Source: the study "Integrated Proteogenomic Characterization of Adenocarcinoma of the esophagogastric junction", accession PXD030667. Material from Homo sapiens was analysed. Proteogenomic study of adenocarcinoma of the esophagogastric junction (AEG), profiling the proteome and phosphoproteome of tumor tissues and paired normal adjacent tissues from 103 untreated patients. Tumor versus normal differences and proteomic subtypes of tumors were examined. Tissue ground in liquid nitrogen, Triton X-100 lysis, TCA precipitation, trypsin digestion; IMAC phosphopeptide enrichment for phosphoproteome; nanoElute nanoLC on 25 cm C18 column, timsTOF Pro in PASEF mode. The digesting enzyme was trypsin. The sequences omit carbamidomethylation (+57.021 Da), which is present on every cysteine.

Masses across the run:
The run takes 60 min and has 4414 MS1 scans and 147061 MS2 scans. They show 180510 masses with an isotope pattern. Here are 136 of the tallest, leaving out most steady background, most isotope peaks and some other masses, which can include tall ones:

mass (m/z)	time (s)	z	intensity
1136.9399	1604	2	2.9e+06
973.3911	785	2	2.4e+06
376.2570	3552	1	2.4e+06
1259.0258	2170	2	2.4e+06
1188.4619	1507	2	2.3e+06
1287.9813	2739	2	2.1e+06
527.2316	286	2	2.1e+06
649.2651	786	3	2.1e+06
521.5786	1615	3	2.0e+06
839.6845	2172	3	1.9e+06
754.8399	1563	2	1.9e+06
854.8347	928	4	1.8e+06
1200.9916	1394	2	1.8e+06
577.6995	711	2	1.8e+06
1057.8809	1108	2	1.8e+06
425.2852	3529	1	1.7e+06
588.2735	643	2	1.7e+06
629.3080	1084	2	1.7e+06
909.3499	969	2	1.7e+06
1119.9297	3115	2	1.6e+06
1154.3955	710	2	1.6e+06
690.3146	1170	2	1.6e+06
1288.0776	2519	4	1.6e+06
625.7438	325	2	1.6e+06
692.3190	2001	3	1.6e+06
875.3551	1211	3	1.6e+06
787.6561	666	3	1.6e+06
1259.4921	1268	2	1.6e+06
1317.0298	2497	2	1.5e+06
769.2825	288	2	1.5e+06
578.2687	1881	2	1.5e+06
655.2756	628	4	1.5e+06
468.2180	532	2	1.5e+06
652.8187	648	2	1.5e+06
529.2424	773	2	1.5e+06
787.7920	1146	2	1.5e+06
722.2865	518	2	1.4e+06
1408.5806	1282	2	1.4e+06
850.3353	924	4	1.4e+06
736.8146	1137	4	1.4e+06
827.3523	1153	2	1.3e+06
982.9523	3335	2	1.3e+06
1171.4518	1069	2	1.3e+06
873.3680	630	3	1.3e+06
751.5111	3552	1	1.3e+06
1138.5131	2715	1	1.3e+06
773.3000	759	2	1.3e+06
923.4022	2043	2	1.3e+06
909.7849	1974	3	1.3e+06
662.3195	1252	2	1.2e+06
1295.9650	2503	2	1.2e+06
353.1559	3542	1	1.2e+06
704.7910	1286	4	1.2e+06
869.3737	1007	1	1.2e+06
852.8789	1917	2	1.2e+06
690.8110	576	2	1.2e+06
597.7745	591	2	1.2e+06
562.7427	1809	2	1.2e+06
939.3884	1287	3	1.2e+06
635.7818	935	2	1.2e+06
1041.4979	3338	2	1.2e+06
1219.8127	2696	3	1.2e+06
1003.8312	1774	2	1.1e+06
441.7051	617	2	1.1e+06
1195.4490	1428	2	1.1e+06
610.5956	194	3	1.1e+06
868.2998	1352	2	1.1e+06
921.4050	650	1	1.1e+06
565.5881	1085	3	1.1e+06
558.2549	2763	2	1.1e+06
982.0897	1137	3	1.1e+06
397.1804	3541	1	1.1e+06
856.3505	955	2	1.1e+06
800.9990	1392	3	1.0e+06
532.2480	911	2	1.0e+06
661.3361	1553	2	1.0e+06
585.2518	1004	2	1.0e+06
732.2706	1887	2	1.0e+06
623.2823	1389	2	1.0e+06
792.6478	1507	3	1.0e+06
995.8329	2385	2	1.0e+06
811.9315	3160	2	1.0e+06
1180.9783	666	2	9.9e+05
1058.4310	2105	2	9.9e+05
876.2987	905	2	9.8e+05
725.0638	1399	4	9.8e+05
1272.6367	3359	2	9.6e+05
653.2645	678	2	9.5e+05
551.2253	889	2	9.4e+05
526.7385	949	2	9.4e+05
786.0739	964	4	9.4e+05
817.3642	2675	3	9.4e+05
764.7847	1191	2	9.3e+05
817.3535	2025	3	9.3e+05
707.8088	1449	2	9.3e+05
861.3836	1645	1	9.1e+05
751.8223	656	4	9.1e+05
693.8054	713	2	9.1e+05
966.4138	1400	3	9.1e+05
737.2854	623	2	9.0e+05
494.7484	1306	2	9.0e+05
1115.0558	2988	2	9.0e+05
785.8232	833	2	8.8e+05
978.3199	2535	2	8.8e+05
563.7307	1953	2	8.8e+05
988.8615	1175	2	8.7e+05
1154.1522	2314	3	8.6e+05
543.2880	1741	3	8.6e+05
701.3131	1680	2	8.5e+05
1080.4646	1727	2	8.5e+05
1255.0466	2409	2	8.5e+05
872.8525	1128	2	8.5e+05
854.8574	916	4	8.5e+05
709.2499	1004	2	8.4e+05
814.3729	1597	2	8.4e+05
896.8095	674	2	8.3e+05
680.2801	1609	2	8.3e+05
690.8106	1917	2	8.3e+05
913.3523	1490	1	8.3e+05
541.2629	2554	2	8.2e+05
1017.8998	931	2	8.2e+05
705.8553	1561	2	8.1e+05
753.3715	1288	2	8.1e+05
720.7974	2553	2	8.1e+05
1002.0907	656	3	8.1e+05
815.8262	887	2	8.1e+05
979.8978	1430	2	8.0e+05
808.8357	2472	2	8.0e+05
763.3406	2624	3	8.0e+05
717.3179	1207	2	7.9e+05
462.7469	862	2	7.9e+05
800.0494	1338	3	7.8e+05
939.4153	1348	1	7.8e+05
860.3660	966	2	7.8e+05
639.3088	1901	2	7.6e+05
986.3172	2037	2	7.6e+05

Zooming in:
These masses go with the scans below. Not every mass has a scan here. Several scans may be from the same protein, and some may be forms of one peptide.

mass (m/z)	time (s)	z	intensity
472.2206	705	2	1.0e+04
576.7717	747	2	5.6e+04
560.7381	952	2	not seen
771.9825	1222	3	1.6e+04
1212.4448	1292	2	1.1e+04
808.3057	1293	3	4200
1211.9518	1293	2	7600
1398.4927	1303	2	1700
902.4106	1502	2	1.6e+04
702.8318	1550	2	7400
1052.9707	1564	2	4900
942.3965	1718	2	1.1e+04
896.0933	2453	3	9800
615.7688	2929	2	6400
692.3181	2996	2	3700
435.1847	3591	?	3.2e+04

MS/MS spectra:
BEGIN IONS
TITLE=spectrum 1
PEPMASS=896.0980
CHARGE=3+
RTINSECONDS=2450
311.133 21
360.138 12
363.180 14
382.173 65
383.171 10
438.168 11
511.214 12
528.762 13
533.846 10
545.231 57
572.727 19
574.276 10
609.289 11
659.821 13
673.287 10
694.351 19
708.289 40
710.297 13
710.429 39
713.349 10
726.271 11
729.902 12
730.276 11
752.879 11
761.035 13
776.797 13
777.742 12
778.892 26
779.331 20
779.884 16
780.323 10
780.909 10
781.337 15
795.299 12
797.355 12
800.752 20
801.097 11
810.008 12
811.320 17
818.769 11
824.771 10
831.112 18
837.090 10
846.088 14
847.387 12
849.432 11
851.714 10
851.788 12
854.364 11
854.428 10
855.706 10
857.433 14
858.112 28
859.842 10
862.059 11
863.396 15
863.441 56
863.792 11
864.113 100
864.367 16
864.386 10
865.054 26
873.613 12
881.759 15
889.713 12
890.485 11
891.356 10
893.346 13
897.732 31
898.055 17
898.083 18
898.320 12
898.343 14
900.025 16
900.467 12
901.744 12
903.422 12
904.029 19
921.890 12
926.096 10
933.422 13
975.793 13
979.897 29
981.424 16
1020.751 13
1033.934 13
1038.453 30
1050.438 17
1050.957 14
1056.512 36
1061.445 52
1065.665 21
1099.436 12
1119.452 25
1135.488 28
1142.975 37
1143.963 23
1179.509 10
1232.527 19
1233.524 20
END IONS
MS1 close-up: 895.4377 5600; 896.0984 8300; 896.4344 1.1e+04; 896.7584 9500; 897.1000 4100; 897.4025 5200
Call: none found

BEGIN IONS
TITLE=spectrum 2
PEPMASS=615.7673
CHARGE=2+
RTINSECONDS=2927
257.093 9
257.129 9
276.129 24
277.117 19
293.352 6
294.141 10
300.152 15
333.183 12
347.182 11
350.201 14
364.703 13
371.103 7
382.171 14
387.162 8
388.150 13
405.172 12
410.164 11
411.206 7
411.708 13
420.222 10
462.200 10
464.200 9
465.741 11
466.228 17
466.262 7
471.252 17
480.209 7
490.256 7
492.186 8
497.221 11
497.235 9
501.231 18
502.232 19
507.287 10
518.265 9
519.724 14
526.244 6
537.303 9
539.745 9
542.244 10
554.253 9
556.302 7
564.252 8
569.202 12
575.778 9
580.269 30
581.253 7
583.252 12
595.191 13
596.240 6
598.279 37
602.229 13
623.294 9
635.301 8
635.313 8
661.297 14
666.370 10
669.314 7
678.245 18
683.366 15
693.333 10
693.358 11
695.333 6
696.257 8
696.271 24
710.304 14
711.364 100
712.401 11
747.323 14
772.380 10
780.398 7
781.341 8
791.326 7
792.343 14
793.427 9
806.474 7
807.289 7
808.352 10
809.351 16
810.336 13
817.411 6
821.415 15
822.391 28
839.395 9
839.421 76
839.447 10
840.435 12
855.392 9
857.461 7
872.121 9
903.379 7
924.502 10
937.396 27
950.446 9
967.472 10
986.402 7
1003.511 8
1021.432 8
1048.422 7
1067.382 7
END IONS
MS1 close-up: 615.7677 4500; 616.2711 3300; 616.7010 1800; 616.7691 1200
Call: LGES(ph)QTLQQF [good]
From: Spectrin alpha chain, non-erythrocytic 1 (SPTAN1, Q13813)
What each peak is:
ion	m/z
y2-NH3	277.117
y2	294.141
b3	300.152
y3-NH3	405.172
int(QTLQ)	471.252
b5-H3PO4	497.235
y4-NH3	518.265
b6-H3PO4	598.279
b6-H2O	678.245
b6	696.257
b7-H3PO4	711.364
a7	781.341
b7-H2O	791.326
b7	809.351
b8-H3PO4	839.421
b8	937.396
b9-H3PO4	967.472
b9-NH3	1048.422

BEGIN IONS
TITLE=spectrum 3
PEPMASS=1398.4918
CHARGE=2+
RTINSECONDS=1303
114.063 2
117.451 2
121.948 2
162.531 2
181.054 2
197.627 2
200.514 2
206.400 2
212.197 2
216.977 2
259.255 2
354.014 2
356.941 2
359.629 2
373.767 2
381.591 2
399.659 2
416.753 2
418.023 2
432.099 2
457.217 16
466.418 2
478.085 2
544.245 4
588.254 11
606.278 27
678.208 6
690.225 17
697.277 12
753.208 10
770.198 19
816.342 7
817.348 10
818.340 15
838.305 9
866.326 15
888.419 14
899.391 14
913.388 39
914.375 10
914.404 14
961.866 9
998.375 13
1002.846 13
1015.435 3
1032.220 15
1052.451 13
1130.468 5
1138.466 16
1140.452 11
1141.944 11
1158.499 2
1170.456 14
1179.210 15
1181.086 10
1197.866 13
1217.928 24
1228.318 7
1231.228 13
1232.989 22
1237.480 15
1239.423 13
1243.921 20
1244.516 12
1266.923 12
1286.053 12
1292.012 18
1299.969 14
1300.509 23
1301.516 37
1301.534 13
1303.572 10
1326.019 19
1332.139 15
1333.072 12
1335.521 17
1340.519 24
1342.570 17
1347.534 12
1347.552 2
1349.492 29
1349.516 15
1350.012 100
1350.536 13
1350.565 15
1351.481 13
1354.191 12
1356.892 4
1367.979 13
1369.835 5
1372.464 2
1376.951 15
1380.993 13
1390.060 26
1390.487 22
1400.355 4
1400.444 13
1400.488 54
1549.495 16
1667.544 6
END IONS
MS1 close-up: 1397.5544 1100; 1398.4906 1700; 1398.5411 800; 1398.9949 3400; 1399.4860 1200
Call: TFAHSSGEQSGS(ph)DT(ph)DTDSGYGGESEK [tentative]; TFAHSSGEQS(ph)GSDT(ph)DTDSGYGGESEK [speculative]; TFAHSSGEQS(ph)GS(ph)DTDTDSGYGGESEK [speculative]
From: Class E basic helix-loop-helix protein 40 (BHLHE40, O14503), if the peptide is right
What each peak is under the best match:
ion	m/z
b4	457.217
b5	544.245
y6-H2O	588.254
y6	606.278
b8	817.348
y9	913.388
b12-H3PO4	1158.499
b12-NH3	1239.423
y12	1244.516
precursor-H3PO4²⁺	1349.516
b15	1667.544

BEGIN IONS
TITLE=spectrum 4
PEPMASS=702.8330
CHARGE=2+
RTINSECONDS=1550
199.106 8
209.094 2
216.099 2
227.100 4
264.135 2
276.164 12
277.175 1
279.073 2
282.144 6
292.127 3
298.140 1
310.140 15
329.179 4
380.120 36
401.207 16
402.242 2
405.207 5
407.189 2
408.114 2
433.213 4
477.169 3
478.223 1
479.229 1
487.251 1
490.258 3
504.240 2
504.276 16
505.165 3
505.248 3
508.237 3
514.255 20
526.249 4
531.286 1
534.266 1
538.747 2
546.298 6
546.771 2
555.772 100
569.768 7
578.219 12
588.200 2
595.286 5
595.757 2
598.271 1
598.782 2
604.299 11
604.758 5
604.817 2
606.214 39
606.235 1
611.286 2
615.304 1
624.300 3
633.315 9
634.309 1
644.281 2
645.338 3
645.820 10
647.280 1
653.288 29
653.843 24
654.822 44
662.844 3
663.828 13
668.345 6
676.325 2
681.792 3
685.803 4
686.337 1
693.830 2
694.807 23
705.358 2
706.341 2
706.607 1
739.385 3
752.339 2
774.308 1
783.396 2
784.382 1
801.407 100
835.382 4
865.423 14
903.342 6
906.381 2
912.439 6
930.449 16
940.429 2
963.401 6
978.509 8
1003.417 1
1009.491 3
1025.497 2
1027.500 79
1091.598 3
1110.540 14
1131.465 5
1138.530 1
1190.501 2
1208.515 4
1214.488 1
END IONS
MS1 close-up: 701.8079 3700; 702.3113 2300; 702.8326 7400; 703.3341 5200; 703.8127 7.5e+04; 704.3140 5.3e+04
Call: SQLLGS(ph)AHEVQR [good]
From: Spectrin alpha chain, non-erythrocytic 1 (SPTAN1, Q13813)
What each peak is:
ion	m/z
b2	216.099
b3	329.179
y3	402.242
y8-H3PO4²⁺	433.213
y4-NH3	514.255
y4	531.286
y9²⁺	538.747
y10-H3PO4²⁺	546.298
y10²⁺	595.286
precursor-H3PO4²⁺	653.843
y5	668.345
precursor-H2O²⁺	693.830
y6	739.385
y8-H3PO4	865.423
y7	906.381
y8	963.401
y9-H3PO4	978.509
b9	1003.417
y10-H3PO4	1091.598

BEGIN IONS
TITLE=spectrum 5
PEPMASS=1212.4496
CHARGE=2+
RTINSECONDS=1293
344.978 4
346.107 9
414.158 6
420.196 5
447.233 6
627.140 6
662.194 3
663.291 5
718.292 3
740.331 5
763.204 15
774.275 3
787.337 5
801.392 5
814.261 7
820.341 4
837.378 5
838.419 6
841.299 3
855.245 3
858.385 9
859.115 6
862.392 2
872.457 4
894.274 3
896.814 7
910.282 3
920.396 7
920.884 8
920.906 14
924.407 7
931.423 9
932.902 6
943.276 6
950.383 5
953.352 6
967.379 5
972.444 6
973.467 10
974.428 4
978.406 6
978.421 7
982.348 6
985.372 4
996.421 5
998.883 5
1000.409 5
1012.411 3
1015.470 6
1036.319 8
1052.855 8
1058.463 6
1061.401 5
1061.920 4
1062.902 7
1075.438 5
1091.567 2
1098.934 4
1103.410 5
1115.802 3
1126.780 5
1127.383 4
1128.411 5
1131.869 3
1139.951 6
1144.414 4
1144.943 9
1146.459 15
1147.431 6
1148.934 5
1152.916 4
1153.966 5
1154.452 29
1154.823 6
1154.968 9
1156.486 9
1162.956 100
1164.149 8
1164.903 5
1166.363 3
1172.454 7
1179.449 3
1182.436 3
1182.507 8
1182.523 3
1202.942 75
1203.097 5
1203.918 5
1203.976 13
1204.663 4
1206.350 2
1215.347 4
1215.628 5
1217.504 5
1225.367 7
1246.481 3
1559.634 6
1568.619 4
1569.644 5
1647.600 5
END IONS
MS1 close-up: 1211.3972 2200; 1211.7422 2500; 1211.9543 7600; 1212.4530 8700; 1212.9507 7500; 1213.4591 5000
Call: EGDS(ph)DRDTGNDWASSSSEANSR as its M+1 isotope [fair]; EGDS(ph)DRDTGNDWASSSSEAN(deam)SR [speculative]
From: Histone-lysine N-methyltransferase EZH1 (EZH1, Q92800)
What each peak is under the best match:
ion	m/z
y4	447.233
y8-NH3	820.341
y8	837.378
b7	855.245
y17²⁺	920.396
y17²⁺ isotope	920.906
y9	924.407
y10-NH3	978.406
y19-H3PO4²⁺	1012.411
y19²⁺	1061.401
b10	1127.383
b11-H3PO4	1144.414
y21²⁺	1147.431
precursor-H3PO4²⁺	1162.956
precursor-H2O²⁺	1202.942
b11-NH3	1225.367

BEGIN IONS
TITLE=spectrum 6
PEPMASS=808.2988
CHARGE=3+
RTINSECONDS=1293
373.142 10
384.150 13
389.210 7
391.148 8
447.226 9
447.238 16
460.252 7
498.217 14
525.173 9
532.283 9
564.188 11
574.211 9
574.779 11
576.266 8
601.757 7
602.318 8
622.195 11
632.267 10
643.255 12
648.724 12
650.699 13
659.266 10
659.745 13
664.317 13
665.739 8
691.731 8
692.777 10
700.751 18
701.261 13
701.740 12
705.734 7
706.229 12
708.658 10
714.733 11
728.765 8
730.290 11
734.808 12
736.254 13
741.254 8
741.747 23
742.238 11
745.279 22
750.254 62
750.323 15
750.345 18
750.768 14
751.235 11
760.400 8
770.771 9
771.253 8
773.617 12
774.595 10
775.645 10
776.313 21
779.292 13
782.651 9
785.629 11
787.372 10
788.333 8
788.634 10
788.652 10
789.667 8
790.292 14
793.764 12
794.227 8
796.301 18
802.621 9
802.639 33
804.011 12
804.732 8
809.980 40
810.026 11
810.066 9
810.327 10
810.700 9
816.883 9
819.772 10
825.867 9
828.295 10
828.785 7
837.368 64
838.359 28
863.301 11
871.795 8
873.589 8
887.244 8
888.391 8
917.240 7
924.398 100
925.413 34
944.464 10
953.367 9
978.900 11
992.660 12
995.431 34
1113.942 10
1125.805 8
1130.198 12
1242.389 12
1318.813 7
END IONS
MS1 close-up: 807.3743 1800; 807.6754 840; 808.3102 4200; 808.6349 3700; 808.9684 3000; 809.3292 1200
Call: EGDS(ph)DRDTGNDWASSSSEANSR [fair]; EGDSDRDT(ph)GNDWASSSSEANSR [speculative]
From: Histone-lysine N-methyltransferase EZH1 (EZH1, Q92800)
What each peak is under the best match:
ion	m/z
y4	447.226
y10²⁺	498.217
b10²⁺	564.188
y5	576.266
b12-H3PO4²⁺	665.739
b13-H3PO4²⁺	701.261
b12-H2O²⁺	705.734
b12-NH3²⁺	706.229
b12²⁺	714.733
b13-H2O²⁺	741.254
b13-NH3²⁺	741.747
b13²⁺	750.254
y7	750.345
precursor-H3PO4³⁺	775.645
y15-NH3²⁺	776.313
b14²⁺	793.764
precursor-NH3³⁺	802.639
b15-H2O²⁺	828.295
b15-NH3²⁺	828.785
y8	837.368
b16-H2O²⁺	871.795
y9	924.398
y10	995.431
b11	1242.389

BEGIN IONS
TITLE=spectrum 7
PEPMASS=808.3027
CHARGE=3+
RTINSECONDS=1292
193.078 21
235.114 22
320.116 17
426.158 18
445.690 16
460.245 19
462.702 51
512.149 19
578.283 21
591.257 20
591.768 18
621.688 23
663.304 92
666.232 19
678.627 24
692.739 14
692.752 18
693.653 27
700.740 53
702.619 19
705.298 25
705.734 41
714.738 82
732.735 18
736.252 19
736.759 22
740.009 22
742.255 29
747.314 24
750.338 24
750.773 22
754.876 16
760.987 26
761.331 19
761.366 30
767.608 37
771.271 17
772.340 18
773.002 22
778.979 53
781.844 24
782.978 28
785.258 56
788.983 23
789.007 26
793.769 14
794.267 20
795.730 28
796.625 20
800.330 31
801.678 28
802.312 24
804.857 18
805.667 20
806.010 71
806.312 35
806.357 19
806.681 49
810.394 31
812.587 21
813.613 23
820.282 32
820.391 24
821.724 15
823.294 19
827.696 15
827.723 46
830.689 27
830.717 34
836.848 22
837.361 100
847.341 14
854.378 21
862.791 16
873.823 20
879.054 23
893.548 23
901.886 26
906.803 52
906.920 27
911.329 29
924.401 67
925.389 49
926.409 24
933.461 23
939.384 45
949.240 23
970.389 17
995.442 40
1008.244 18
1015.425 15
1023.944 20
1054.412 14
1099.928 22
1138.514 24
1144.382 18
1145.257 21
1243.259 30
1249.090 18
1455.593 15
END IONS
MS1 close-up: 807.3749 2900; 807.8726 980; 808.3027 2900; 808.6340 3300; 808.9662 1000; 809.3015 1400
Call: EGDS(ph)DRDTGNDWASSSSEANSR [fair]; EGDSDRDT(ph)GNDWASSSSEANSR [speculative]
From: Histone-lysine N-methyltransferase EZH1 (EZH1, Q92800)
What each peak is under the best match:
ion	m/z
y9²⁺	462.702
y11²⁺	591.257
b11²⁺	621.688
y6	663.304
b12-H2O²⁺	705.734
b12²⁺	714.738
y7	750.338
b14-NH3²⁺	785.258
b14²⁺	793.769
b14²⁺ isotope	794.267
precursor-H2O³⁺	802.312
y8	837.361
y9	924.401
y10	995.442

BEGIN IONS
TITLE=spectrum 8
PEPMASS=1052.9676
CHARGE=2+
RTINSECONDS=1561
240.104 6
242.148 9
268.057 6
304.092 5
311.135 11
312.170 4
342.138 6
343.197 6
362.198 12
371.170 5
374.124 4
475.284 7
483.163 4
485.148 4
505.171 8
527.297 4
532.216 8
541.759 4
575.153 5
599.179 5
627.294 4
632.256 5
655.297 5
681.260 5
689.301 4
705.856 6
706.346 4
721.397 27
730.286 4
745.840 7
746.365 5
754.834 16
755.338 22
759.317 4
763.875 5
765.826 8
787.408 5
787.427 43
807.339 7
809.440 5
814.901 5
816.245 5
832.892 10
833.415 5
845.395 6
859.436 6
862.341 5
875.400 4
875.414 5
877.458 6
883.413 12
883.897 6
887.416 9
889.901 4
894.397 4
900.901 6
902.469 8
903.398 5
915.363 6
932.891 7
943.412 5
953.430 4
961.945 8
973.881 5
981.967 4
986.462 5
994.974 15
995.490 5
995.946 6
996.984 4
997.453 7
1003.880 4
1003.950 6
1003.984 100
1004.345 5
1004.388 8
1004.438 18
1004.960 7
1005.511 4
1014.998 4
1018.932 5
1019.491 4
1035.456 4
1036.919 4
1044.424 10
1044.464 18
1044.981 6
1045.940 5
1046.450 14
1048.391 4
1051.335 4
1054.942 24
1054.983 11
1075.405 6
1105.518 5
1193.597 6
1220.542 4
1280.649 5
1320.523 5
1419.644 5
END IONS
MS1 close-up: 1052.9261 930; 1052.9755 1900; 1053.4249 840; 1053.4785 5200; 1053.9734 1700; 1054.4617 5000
Call: LQTAS(ph)DESYKDPTNIQSK [good]; LQTASDES(ph)YKDPTNIQSK [speculative]
From: Spectrin alpha chain, non-erythrocytic 1 (SPTAN1, Q13813)
What each peak is under the best match:
ion	m/z
b2	242.148
b3	343.197
y3	362.198
y4	475.284
y7	787.427
y15-H3PO4²⁺	832.892
y16-H3PO4²⁺	883.413
b16-H3PO4²⁺	887.416
y8	902.469
precursor-H3PO4²⁺	1003.984
precursor-NH3²⁺	1044.464
b9	1075.405
b10-H3PO4	1105.518
y10	1193.597
b11-H3PO4	1220.542
y11	1280.649

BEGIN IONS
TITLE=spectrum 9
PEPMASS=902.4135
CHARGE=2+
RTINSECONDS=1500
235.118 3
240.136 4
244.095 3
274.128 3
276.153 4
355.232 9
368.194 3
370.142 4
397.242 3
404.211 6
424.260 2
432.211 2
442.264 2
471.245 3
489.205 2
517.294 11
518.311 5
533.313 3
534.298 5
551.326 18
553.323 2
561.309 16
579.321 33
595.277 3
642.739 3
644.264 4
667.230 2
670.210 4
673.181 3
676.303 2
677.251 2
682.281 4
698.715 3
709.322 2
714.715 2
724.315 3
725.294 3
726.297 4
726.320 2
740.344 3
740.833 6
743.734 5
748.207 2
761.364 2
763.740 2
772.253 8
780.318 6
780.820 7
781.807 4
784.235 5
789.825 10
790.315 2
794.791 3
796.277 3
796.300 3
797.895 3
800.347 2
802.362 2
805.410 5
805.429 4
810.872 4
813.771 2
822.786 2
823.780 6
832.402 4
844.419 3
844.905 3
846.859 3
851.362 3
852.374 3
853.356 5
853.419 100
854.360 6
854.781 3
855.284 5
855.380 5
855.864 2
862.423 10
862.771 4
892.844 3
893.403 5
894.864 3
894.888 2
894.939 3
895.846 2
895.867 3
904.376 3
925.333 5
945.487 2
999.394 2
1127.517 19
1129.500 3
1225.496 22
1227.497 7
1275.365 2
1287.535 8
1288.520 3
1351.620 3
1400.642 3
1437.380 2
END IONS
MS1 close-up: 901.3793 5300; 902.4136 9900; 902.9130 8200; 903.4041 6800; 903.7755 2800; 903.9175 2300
Call: LIQSHPES(ph)AEDLQEK [firm]
From: Spectrin alpha chain, non-erythrocytic 1 (SPTAN1, Q13813)
What each peak is:
ion	m/z
int(HP)	235.118
y2	276.153
b3	355.232
y3	404.211
b4	442.264
y4	517.294
a5	551.326
b5-H2O	561.309
b5	579.321
b11-H3PO4²⁺	595.277
b11²⁺	644.264
y12-H3PO4²⁺	676.303
y12²⁺	725.294
y13-H3PO4²⁺	740.344
y6	761.364
y13-H2O²⁺	780.318
y13-NH3²⁺	780.820
b7	805.410
y7	832.402
precursor-H3PO4²⁺	853.419
precursor-H2O²⁺	893.403
y8	999.394
y10-H3PO4	1127.517
y10	1225.496
y12-H3PO4	1351.620

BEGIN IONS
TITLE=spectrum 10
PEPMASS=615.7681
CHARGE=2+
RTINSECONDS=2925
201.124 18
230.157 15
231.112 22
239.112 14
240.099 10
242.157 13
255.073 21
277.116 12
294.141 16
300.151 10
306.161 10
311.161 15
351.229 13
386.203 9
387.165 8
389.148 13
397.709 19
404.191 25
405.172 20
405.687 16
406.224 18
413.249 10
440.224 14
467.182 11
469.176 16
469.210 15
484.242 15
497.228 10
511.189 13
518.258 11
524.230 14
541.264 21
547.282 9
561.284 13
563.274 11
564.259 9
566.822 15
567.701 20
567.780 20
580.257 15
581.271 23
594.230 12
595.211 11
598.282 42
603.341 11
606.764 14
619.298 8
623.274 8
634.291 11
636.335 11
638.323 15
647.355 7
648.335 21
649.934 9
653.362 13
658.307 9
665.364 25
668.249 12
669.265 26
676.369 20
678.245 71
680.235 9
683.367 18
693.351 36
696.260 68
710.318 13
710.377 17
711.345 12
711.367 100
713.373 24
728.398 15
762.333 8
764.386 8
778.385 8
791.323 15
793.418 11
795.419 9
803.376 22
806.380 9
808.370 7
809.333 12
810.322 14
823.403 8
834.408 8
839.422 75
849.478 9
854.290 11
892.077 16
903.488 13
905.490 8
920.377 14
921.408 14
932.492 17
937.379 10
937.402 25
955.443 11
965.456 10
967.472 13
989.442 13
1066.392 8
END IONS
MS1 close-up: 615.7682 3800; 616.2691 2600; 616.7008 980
Same precursor as scan 2 and at about the same time. Recurring here: scan 2's b3, b6, b7, b8 and y2.
Call: LGES(ph)QTLQQF [firm]
From: Spectrin alpha chain, non-erythrocytic 1 (SPTAN1, Q13813)
What each peak is:
ion	m/z
y2-NH3	277.116
y2	294.141
b3	300.151
y3-H2O	404.191
y3-NH3	405.172
b5-H3PO4	497.228
y4-NH3	518.258
b5	595.211
b6-H3PO4	598.282
precursor-H2O²⁺	606.764
y5-NH3	619.298
y5	636.335
b6-H2O	678.245
b6	696.260
b7-H3PO4	711.367
y6	764.386
b7-H2O	791.323
b7	809.333
b8-H3PO4	839.422
b8-NH3	920.377
b8	937.402
b9-H3PO4	967.472

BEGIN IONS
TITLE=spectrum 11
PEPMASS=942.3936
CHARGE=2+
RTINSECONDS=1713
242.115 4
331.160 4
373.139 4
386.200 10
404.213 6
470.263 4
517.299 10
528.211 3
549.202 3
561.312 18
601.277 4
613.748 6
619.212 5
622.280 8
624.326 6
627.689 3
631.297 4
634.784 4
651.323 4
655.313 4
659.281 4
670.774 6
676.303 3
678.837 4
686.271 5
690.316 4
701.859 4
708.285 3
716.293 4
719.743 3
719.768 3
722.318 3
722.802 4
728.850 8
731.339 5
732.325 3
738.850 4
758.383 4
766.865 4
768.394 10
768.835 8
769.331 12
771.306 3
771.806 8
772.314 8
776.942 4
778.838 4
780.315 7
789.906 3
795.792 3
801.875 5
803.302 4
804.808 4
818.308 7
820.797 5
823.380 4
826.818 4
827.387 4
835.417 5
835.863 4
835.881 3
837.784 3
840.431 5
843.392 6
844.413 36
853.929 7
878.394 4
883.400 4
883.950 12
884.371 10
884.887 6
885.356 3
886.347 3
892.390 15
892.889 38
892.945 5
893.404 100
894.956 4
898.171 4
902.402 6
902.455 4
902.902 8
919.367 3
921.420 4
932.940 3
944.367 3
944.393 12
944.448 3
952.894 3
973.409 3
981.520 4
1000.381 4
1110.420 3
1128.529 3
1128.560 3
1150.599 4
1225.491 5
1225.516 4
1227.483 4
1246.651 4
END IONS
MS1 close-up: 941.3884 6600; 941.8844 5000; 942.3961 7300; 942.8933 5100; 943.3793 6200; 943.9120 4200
Against scan 9, this peptide measures about 79.96 Da heavier. Shared peaks include that scan's y3, y4 and y10. Shifted by that mass: that scan's b5 to 659.281.
Call: LIQS(ph)HPES(ph)AEDLQEK [good]
From: Spectrin alpha chain, non-erythrocytic 1 (SPTAN1, Q13813)
What each peak is:
ion	m/z
y3-H2O	386.200
y3	404.213
y4	517.299
b5-H3PO4	561.312
a5	631.297
b5	659.281
y12-H3PO4²⁺	716.293
y13-H3PO4²⁺	780.315
b13²⁺	804.808
y13-NH3²⁺	820.797
precursor-H3PO4²⁺	893.404
y9-H2O	1110.420
y10	1225.491

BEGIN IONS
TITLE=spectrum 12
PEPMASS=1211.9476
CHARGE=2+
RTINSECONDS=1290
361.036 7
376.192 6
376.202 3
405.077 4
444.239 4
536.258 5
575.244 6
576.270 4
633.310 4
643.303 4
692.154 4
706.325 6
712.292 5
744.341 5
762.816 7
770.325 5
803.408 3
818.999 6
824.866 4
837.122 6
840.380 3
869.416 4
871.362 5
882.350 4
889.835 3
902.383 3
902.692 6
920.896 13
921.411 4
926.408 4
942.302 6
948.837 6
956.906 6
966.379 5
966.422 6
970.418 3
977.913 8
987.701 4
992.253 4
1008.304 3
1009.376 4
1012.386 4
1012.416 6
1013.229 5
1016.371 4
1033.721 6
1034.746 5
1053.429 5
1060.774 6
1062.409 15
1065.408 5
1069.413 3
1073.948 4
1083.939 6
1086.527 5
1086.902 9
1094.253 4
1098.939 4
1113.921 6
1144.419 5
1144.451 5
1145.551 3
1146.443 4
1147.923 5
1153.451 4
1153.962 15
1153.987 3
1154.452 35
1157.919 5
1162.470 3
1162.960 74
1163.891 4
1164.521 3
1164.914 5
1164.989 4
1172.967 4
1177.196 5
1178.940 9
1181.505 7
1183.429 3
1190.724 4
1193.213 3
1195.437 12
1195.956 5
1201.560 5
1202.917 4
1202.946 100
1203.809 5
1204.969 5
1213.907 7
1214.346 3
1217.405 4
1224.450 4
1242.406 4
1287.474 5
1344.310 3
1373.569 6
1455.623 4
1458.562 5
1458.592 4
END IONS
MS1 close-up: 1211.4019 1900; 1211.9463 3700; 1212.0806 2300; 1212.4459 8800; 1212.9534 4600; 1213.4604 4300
Call: EGDS(ph)DRDTGNDWASSSSEANSR [tentative]; EGDSDRDT(ph)GNDWASSSSEANSR [speculative]
From: Histone-lysine N-methyltransferase EZH1 (EZH1, Q92800), if the peptide is right
What each peak is under the best match:
ion	m/z
y3	376.192
y5	576.270
y18²⁺	977.913
y19-H3PO4²⁺	1012.416
b11-H3PO4	1144.419
precursor-H3PO4²⁺	1162.960
y11	1181.505
precursor-H2O²⁺	1202.946
b11	1242.406

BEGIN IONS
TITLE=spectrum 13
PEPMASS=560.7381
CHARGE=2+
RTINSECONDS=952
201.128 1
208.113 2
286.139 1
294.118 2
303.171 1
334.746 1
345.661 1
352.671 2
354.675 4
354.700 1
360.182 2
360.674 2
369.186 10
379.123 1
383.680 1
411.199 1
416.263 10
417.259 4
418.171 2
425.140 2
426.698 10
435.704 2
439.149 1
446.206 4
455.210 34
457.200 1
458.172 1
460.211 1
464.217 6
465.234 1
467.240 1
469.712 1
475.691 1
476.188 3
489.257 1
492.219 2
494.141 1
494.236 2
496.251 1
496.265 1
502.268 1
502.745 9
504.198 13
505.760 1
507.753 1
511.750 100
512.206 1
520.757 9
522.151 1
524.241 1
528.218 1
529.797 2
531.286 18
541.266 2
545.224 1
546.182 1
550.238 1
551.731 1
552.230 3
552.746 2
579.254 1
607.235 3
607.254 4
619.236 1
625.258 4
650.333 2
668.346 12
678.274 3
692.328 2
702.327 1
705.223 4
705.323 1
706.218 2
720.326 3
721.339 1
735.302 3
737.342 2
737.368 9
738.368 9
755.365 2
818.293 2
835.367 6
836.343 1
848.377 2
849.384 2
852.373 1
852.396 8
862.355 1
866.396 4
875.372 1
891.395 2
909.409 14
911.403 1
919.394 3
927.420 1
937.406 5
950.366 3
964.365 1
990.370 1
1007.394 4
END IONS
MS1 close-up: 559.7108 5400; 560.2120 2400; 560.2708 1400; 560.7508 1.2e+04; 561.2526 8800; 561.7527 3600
Call: LGDS(ph)HDLQR [firm]
From: Spectrin alpha chain, non-erythrocytic 1 (SPTAN1, Q13813)
What each peak is:
ion	m/z
b3	286.139
b7-H3PO4²⁺	360.674
y6-H3PO4²⁺	369.186
y3	416.263
y6²⁺	418.171
y7-H3PO4²⁺	426.698
y8-H3PO4²⁺	455.210
y7²⁺	475.691
b5-H3PO4	492.219
int(HDLQ)	494.236
y8²⁺	504.198
precursor-H3PO4²⁺	511.750
y4	531.286
precursor-H2O²⁺	551.731
precursor-NH3²⁺	552.230
b6-H3PO4	607.254
y5-H2O	650.333
y5	668.346
b6	705.223
b7-H3PO4	720.326
y6-H3PO4	737.368
b7	818.293
b8-H3PO4	848.377
y7-H3PO4	852.396
y8-H3PO4	909.409
y7	950.366
y8-NH3	990.370
y8	1007.394

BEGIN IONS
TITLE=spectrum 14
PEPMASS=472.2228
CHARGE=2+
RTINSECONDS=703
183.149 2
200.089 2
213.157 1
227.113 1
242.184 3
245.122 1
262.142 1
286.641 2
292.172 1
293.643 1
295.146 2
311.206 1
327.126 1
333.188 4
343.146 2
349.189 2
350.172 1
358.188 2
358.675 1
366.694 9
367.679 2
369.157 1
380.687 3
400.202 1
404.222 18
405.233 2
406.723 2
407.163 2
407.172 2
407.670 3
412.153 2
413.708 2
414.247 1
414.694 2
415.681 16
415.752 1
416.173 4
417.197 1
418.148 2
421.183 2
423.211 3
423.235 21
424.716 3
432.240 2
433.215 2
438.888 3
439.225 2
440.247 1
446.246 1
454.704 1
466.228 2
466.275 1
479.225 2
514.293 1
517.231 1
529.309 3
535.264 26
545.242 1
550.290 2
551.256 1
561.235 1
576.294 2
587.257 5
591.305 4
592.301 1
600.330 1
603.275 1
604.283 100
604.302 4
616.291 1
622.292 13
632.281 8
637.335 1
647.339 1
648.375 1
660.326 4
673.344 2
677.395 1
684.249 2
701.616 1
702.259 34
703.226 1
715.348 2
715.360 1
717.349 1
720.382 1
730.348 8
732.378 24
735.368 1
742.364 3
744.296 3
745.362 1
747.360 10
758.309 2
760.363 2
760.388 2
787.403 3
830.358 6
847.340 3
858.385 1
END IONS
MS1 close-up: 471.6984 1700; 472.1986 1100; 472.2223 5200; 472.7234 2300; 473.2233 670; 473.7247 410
Call: IKS(ph)MAASR [good]
From: Spectrin alpha chain, non-erythrocytic 1 (SPTAN1, Q13813)
What each peak is:
ion	m/z
b2	242.184
y2-NH3	245.122
b3-H3PO4	311.206
y3	333.188
y7-H3PO4²⁺	366.694
y4	404.222
y7-NH3²⁺	407.172
y7²⁺	415.681
precursor-H3PO4²⁺	423.235
y5	535.264
y6-H3PO4	604.283
y6-H2O	684.249
y6	702.259
y7-H3PO4	732.378
y7	830.358

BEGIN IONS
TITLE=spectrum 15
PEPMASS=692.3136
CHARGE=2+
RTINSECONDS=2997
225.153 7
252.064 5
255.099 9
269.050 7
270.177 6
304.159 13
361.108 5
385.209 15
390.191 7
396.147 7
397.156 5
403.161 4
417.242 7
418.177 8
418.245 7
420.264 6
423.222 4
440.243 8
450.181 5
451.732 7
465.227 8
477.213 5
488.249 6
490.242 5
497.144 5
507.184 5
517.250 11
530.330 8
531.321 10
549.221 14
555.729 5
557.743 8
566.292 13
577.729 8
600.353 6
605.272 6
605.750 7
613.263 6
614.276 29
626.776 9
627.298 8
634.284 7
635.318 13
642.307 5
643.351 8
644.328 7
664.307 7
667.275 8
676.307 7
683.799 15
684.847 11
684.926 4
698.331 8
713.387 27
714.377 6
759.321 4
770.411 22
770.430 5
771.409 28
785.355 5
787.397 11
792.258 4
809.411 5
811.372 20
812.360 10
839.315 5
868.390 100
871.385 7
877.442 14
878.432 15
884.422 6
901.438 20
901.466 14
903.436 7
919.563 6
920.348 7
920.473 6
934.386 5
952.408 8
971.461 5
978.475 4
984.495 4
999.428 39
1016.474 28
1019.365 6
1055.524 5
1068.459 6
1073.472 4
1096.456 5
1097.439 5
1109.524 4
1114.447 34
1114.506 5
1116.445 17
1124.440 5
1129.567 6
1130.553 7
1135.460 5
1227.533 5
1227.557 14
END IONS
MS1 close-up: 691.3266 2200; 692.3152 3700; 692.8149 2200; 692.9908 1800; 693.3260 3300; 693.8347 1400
Call: GVIDMGNS(ph)LIER [firm]
From: Spectrin alpha chain, non-erythrocytic 1 (SPTAN1, Q13813)
What each peak is:
ion	m/z
b3	270.177
y2	304.159
b4	385.209
y3	417.242
y4	530.330
y9-NH3²⁺	549.221
y9²⁺	557.743
y10-H2O²⁺	605.272
y10²⁺	614.276
precursor-NH3²⁺	683.799
y6-H3PO4	713.387
y7-H3PO4	770.411
y6	811.372
y7	868.390
y8-H3PO4	901.466
y8	999.428
y9-H3PO4	1016.474
y9-H2O	1096.456
y9-NH3	1097.439
y9	1114.447
y10-H3PO4	1129.567
y10	1227.533

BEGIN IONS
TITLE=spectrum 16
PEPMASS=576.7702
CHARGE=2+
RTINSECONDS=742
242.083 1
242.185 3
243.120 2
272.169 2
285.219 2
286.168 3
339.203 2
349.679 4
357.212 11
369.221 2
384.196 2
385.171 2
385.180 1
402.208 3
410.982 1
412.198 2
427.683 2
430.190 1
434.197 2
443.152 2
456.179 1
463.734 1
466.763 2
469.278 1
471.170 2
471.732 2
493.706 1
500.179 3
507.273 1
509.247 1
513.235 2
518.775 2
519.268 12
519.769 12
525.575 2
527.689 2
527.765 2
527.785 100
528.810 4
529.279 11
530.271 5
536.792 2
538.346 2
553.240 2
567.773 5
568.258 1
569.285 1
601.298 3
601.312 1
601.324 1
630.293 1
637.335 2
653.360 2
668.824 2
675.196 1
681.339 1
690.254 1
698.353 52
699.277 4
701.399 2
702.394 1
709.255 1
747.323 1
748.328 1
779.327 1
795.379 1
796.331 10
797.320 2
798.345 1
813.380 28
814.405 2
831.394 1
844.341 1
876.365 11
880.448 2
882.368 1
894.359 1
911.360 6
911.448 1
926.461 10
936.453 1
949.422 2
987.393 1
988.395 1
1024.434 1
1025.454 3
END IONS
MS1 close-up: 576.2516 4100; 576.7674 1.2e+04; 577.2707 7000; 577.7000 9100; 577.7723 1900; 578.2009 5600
Call: KLDPAQS(ph)ASR [tentative]; KLDPAQSAS(ph)R [tentative]
From: Spectrin alpha chain, non-erythrocytic 1 (SPTAN1, Q13813)
What each peak is under the best match:
ion	m/z
b2	242.185
b3-H2O	339.203
y7-H3PO4²⁺	349.679
b3	357.212
y4-H3PO4	402.208
y8²⁺	456.179
y9-H3PO4²⁺	463.734
y4	500.179
precursor-H3PO4²⁺	527.785
y5-H3PO4	530.271
precursor-H2O²⁺	567.773
precursor-NH3²⁺	568.258
b6	653.360
y7-H3PO4	698.353
y6	699.277
y7	796.331
y8-H3PO4	813.380
b9-H3PO4	880.448
y8	911.360
y9-H3PO4	926.461
y9	1024.434

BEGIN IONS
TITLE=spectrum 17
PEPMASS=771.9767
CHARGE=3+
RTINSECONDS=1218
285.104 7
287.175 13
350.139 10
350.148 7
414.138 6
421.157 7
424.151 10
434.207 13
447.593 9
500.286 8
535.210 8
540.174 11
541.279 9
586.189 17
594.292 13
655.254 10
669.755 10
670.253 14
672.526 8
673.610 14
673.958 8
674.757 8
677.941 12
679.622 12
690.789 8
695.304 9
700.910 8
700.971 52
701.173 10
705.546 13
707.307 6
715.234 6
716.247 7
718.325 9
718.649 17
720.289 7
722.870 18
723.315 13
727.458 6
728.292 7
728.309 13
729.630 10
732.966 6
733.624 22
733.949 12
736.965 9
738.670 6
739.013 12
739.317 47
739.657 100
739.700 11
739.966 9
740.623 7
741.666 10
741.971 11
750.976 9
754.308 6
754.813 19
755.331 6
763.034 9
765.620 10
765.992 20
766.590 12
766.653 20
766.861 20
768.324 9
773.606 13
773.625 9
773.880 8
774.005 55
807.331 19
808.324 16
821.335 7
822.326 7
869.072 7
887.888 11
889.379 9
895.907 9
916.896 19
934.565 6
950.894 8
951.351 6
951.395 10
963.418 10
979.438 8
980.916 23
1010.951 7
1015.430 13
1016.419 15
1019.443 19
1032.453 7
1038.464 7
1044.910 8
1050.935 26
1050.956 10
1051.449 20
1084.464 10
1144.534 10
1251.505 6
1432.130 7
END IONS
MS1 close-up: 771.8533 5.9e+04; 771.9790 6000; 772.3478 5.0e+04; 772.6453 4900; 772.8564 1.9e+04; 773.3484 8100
Call: no confident match

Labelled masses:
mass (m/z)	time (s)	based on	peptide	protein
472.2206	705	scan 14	IKS(ph)MAASR	SPTAN1
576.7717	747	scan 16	KLDPAQS(ph)ASR (site uncertain)	SPTAN1
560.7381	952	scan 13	LGDS(ph)HDLQR	SPTAN1
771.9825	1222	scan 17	not assigned	-
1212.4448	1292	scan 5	EGDS(ph)DRDTGNDWASSSSEANSR as its M+1 isotope (uncertain)	EZH1
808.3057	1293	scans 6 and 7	EGDS(ph)DRDTGNDWASSSSEANSR (site uncertain)	EZH1
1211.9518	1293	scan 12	EGDS(ph)DRDTGNDWASSSSEANSR (uncertain)	EZH1, if the peptide is right
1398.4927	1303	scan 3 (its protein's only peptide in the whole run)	TFAHSSGEQSGS(ph)DT(ph)DTDSGYGGESEK (only a guess)	BHLHE40, if the peptide is right (rests on one peptide)
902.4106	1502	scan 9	LIQSHPES(ph)AEDLQEK	SPTAN1
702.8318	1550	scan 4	SQLLGS(ph)AHEVQR	SPTAN1
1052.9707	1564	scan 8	LQTAS(ph)DESYKDPTNIQSK (site uncertain)	SPTAN1
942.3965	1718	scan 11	LIQS(ph)HPES(ph)AEDLQEK	SPTAN1
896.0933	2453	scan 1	not assigned	-
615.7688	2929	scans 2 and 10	LGES(ph)QTLQQF	SPTAN1
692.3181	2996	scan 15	GVIDMGNS(ph)LIER	SPTAN1
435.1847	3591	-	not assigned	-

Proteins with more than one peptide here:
- Scans 2, 4, 8, 9, 10, 11, 13, 14, 15 and 16: 8 peptides of Spectrin alpha chain, non-erythrocytic 1 (SPTAN1, Q13813). These scans cover residues 1023-1032, 1226-1237, 1299-1313, 1335-1343, 1547-1556, 1571-1588, 1608-1619 and 1749-1756 of its 2472 residues.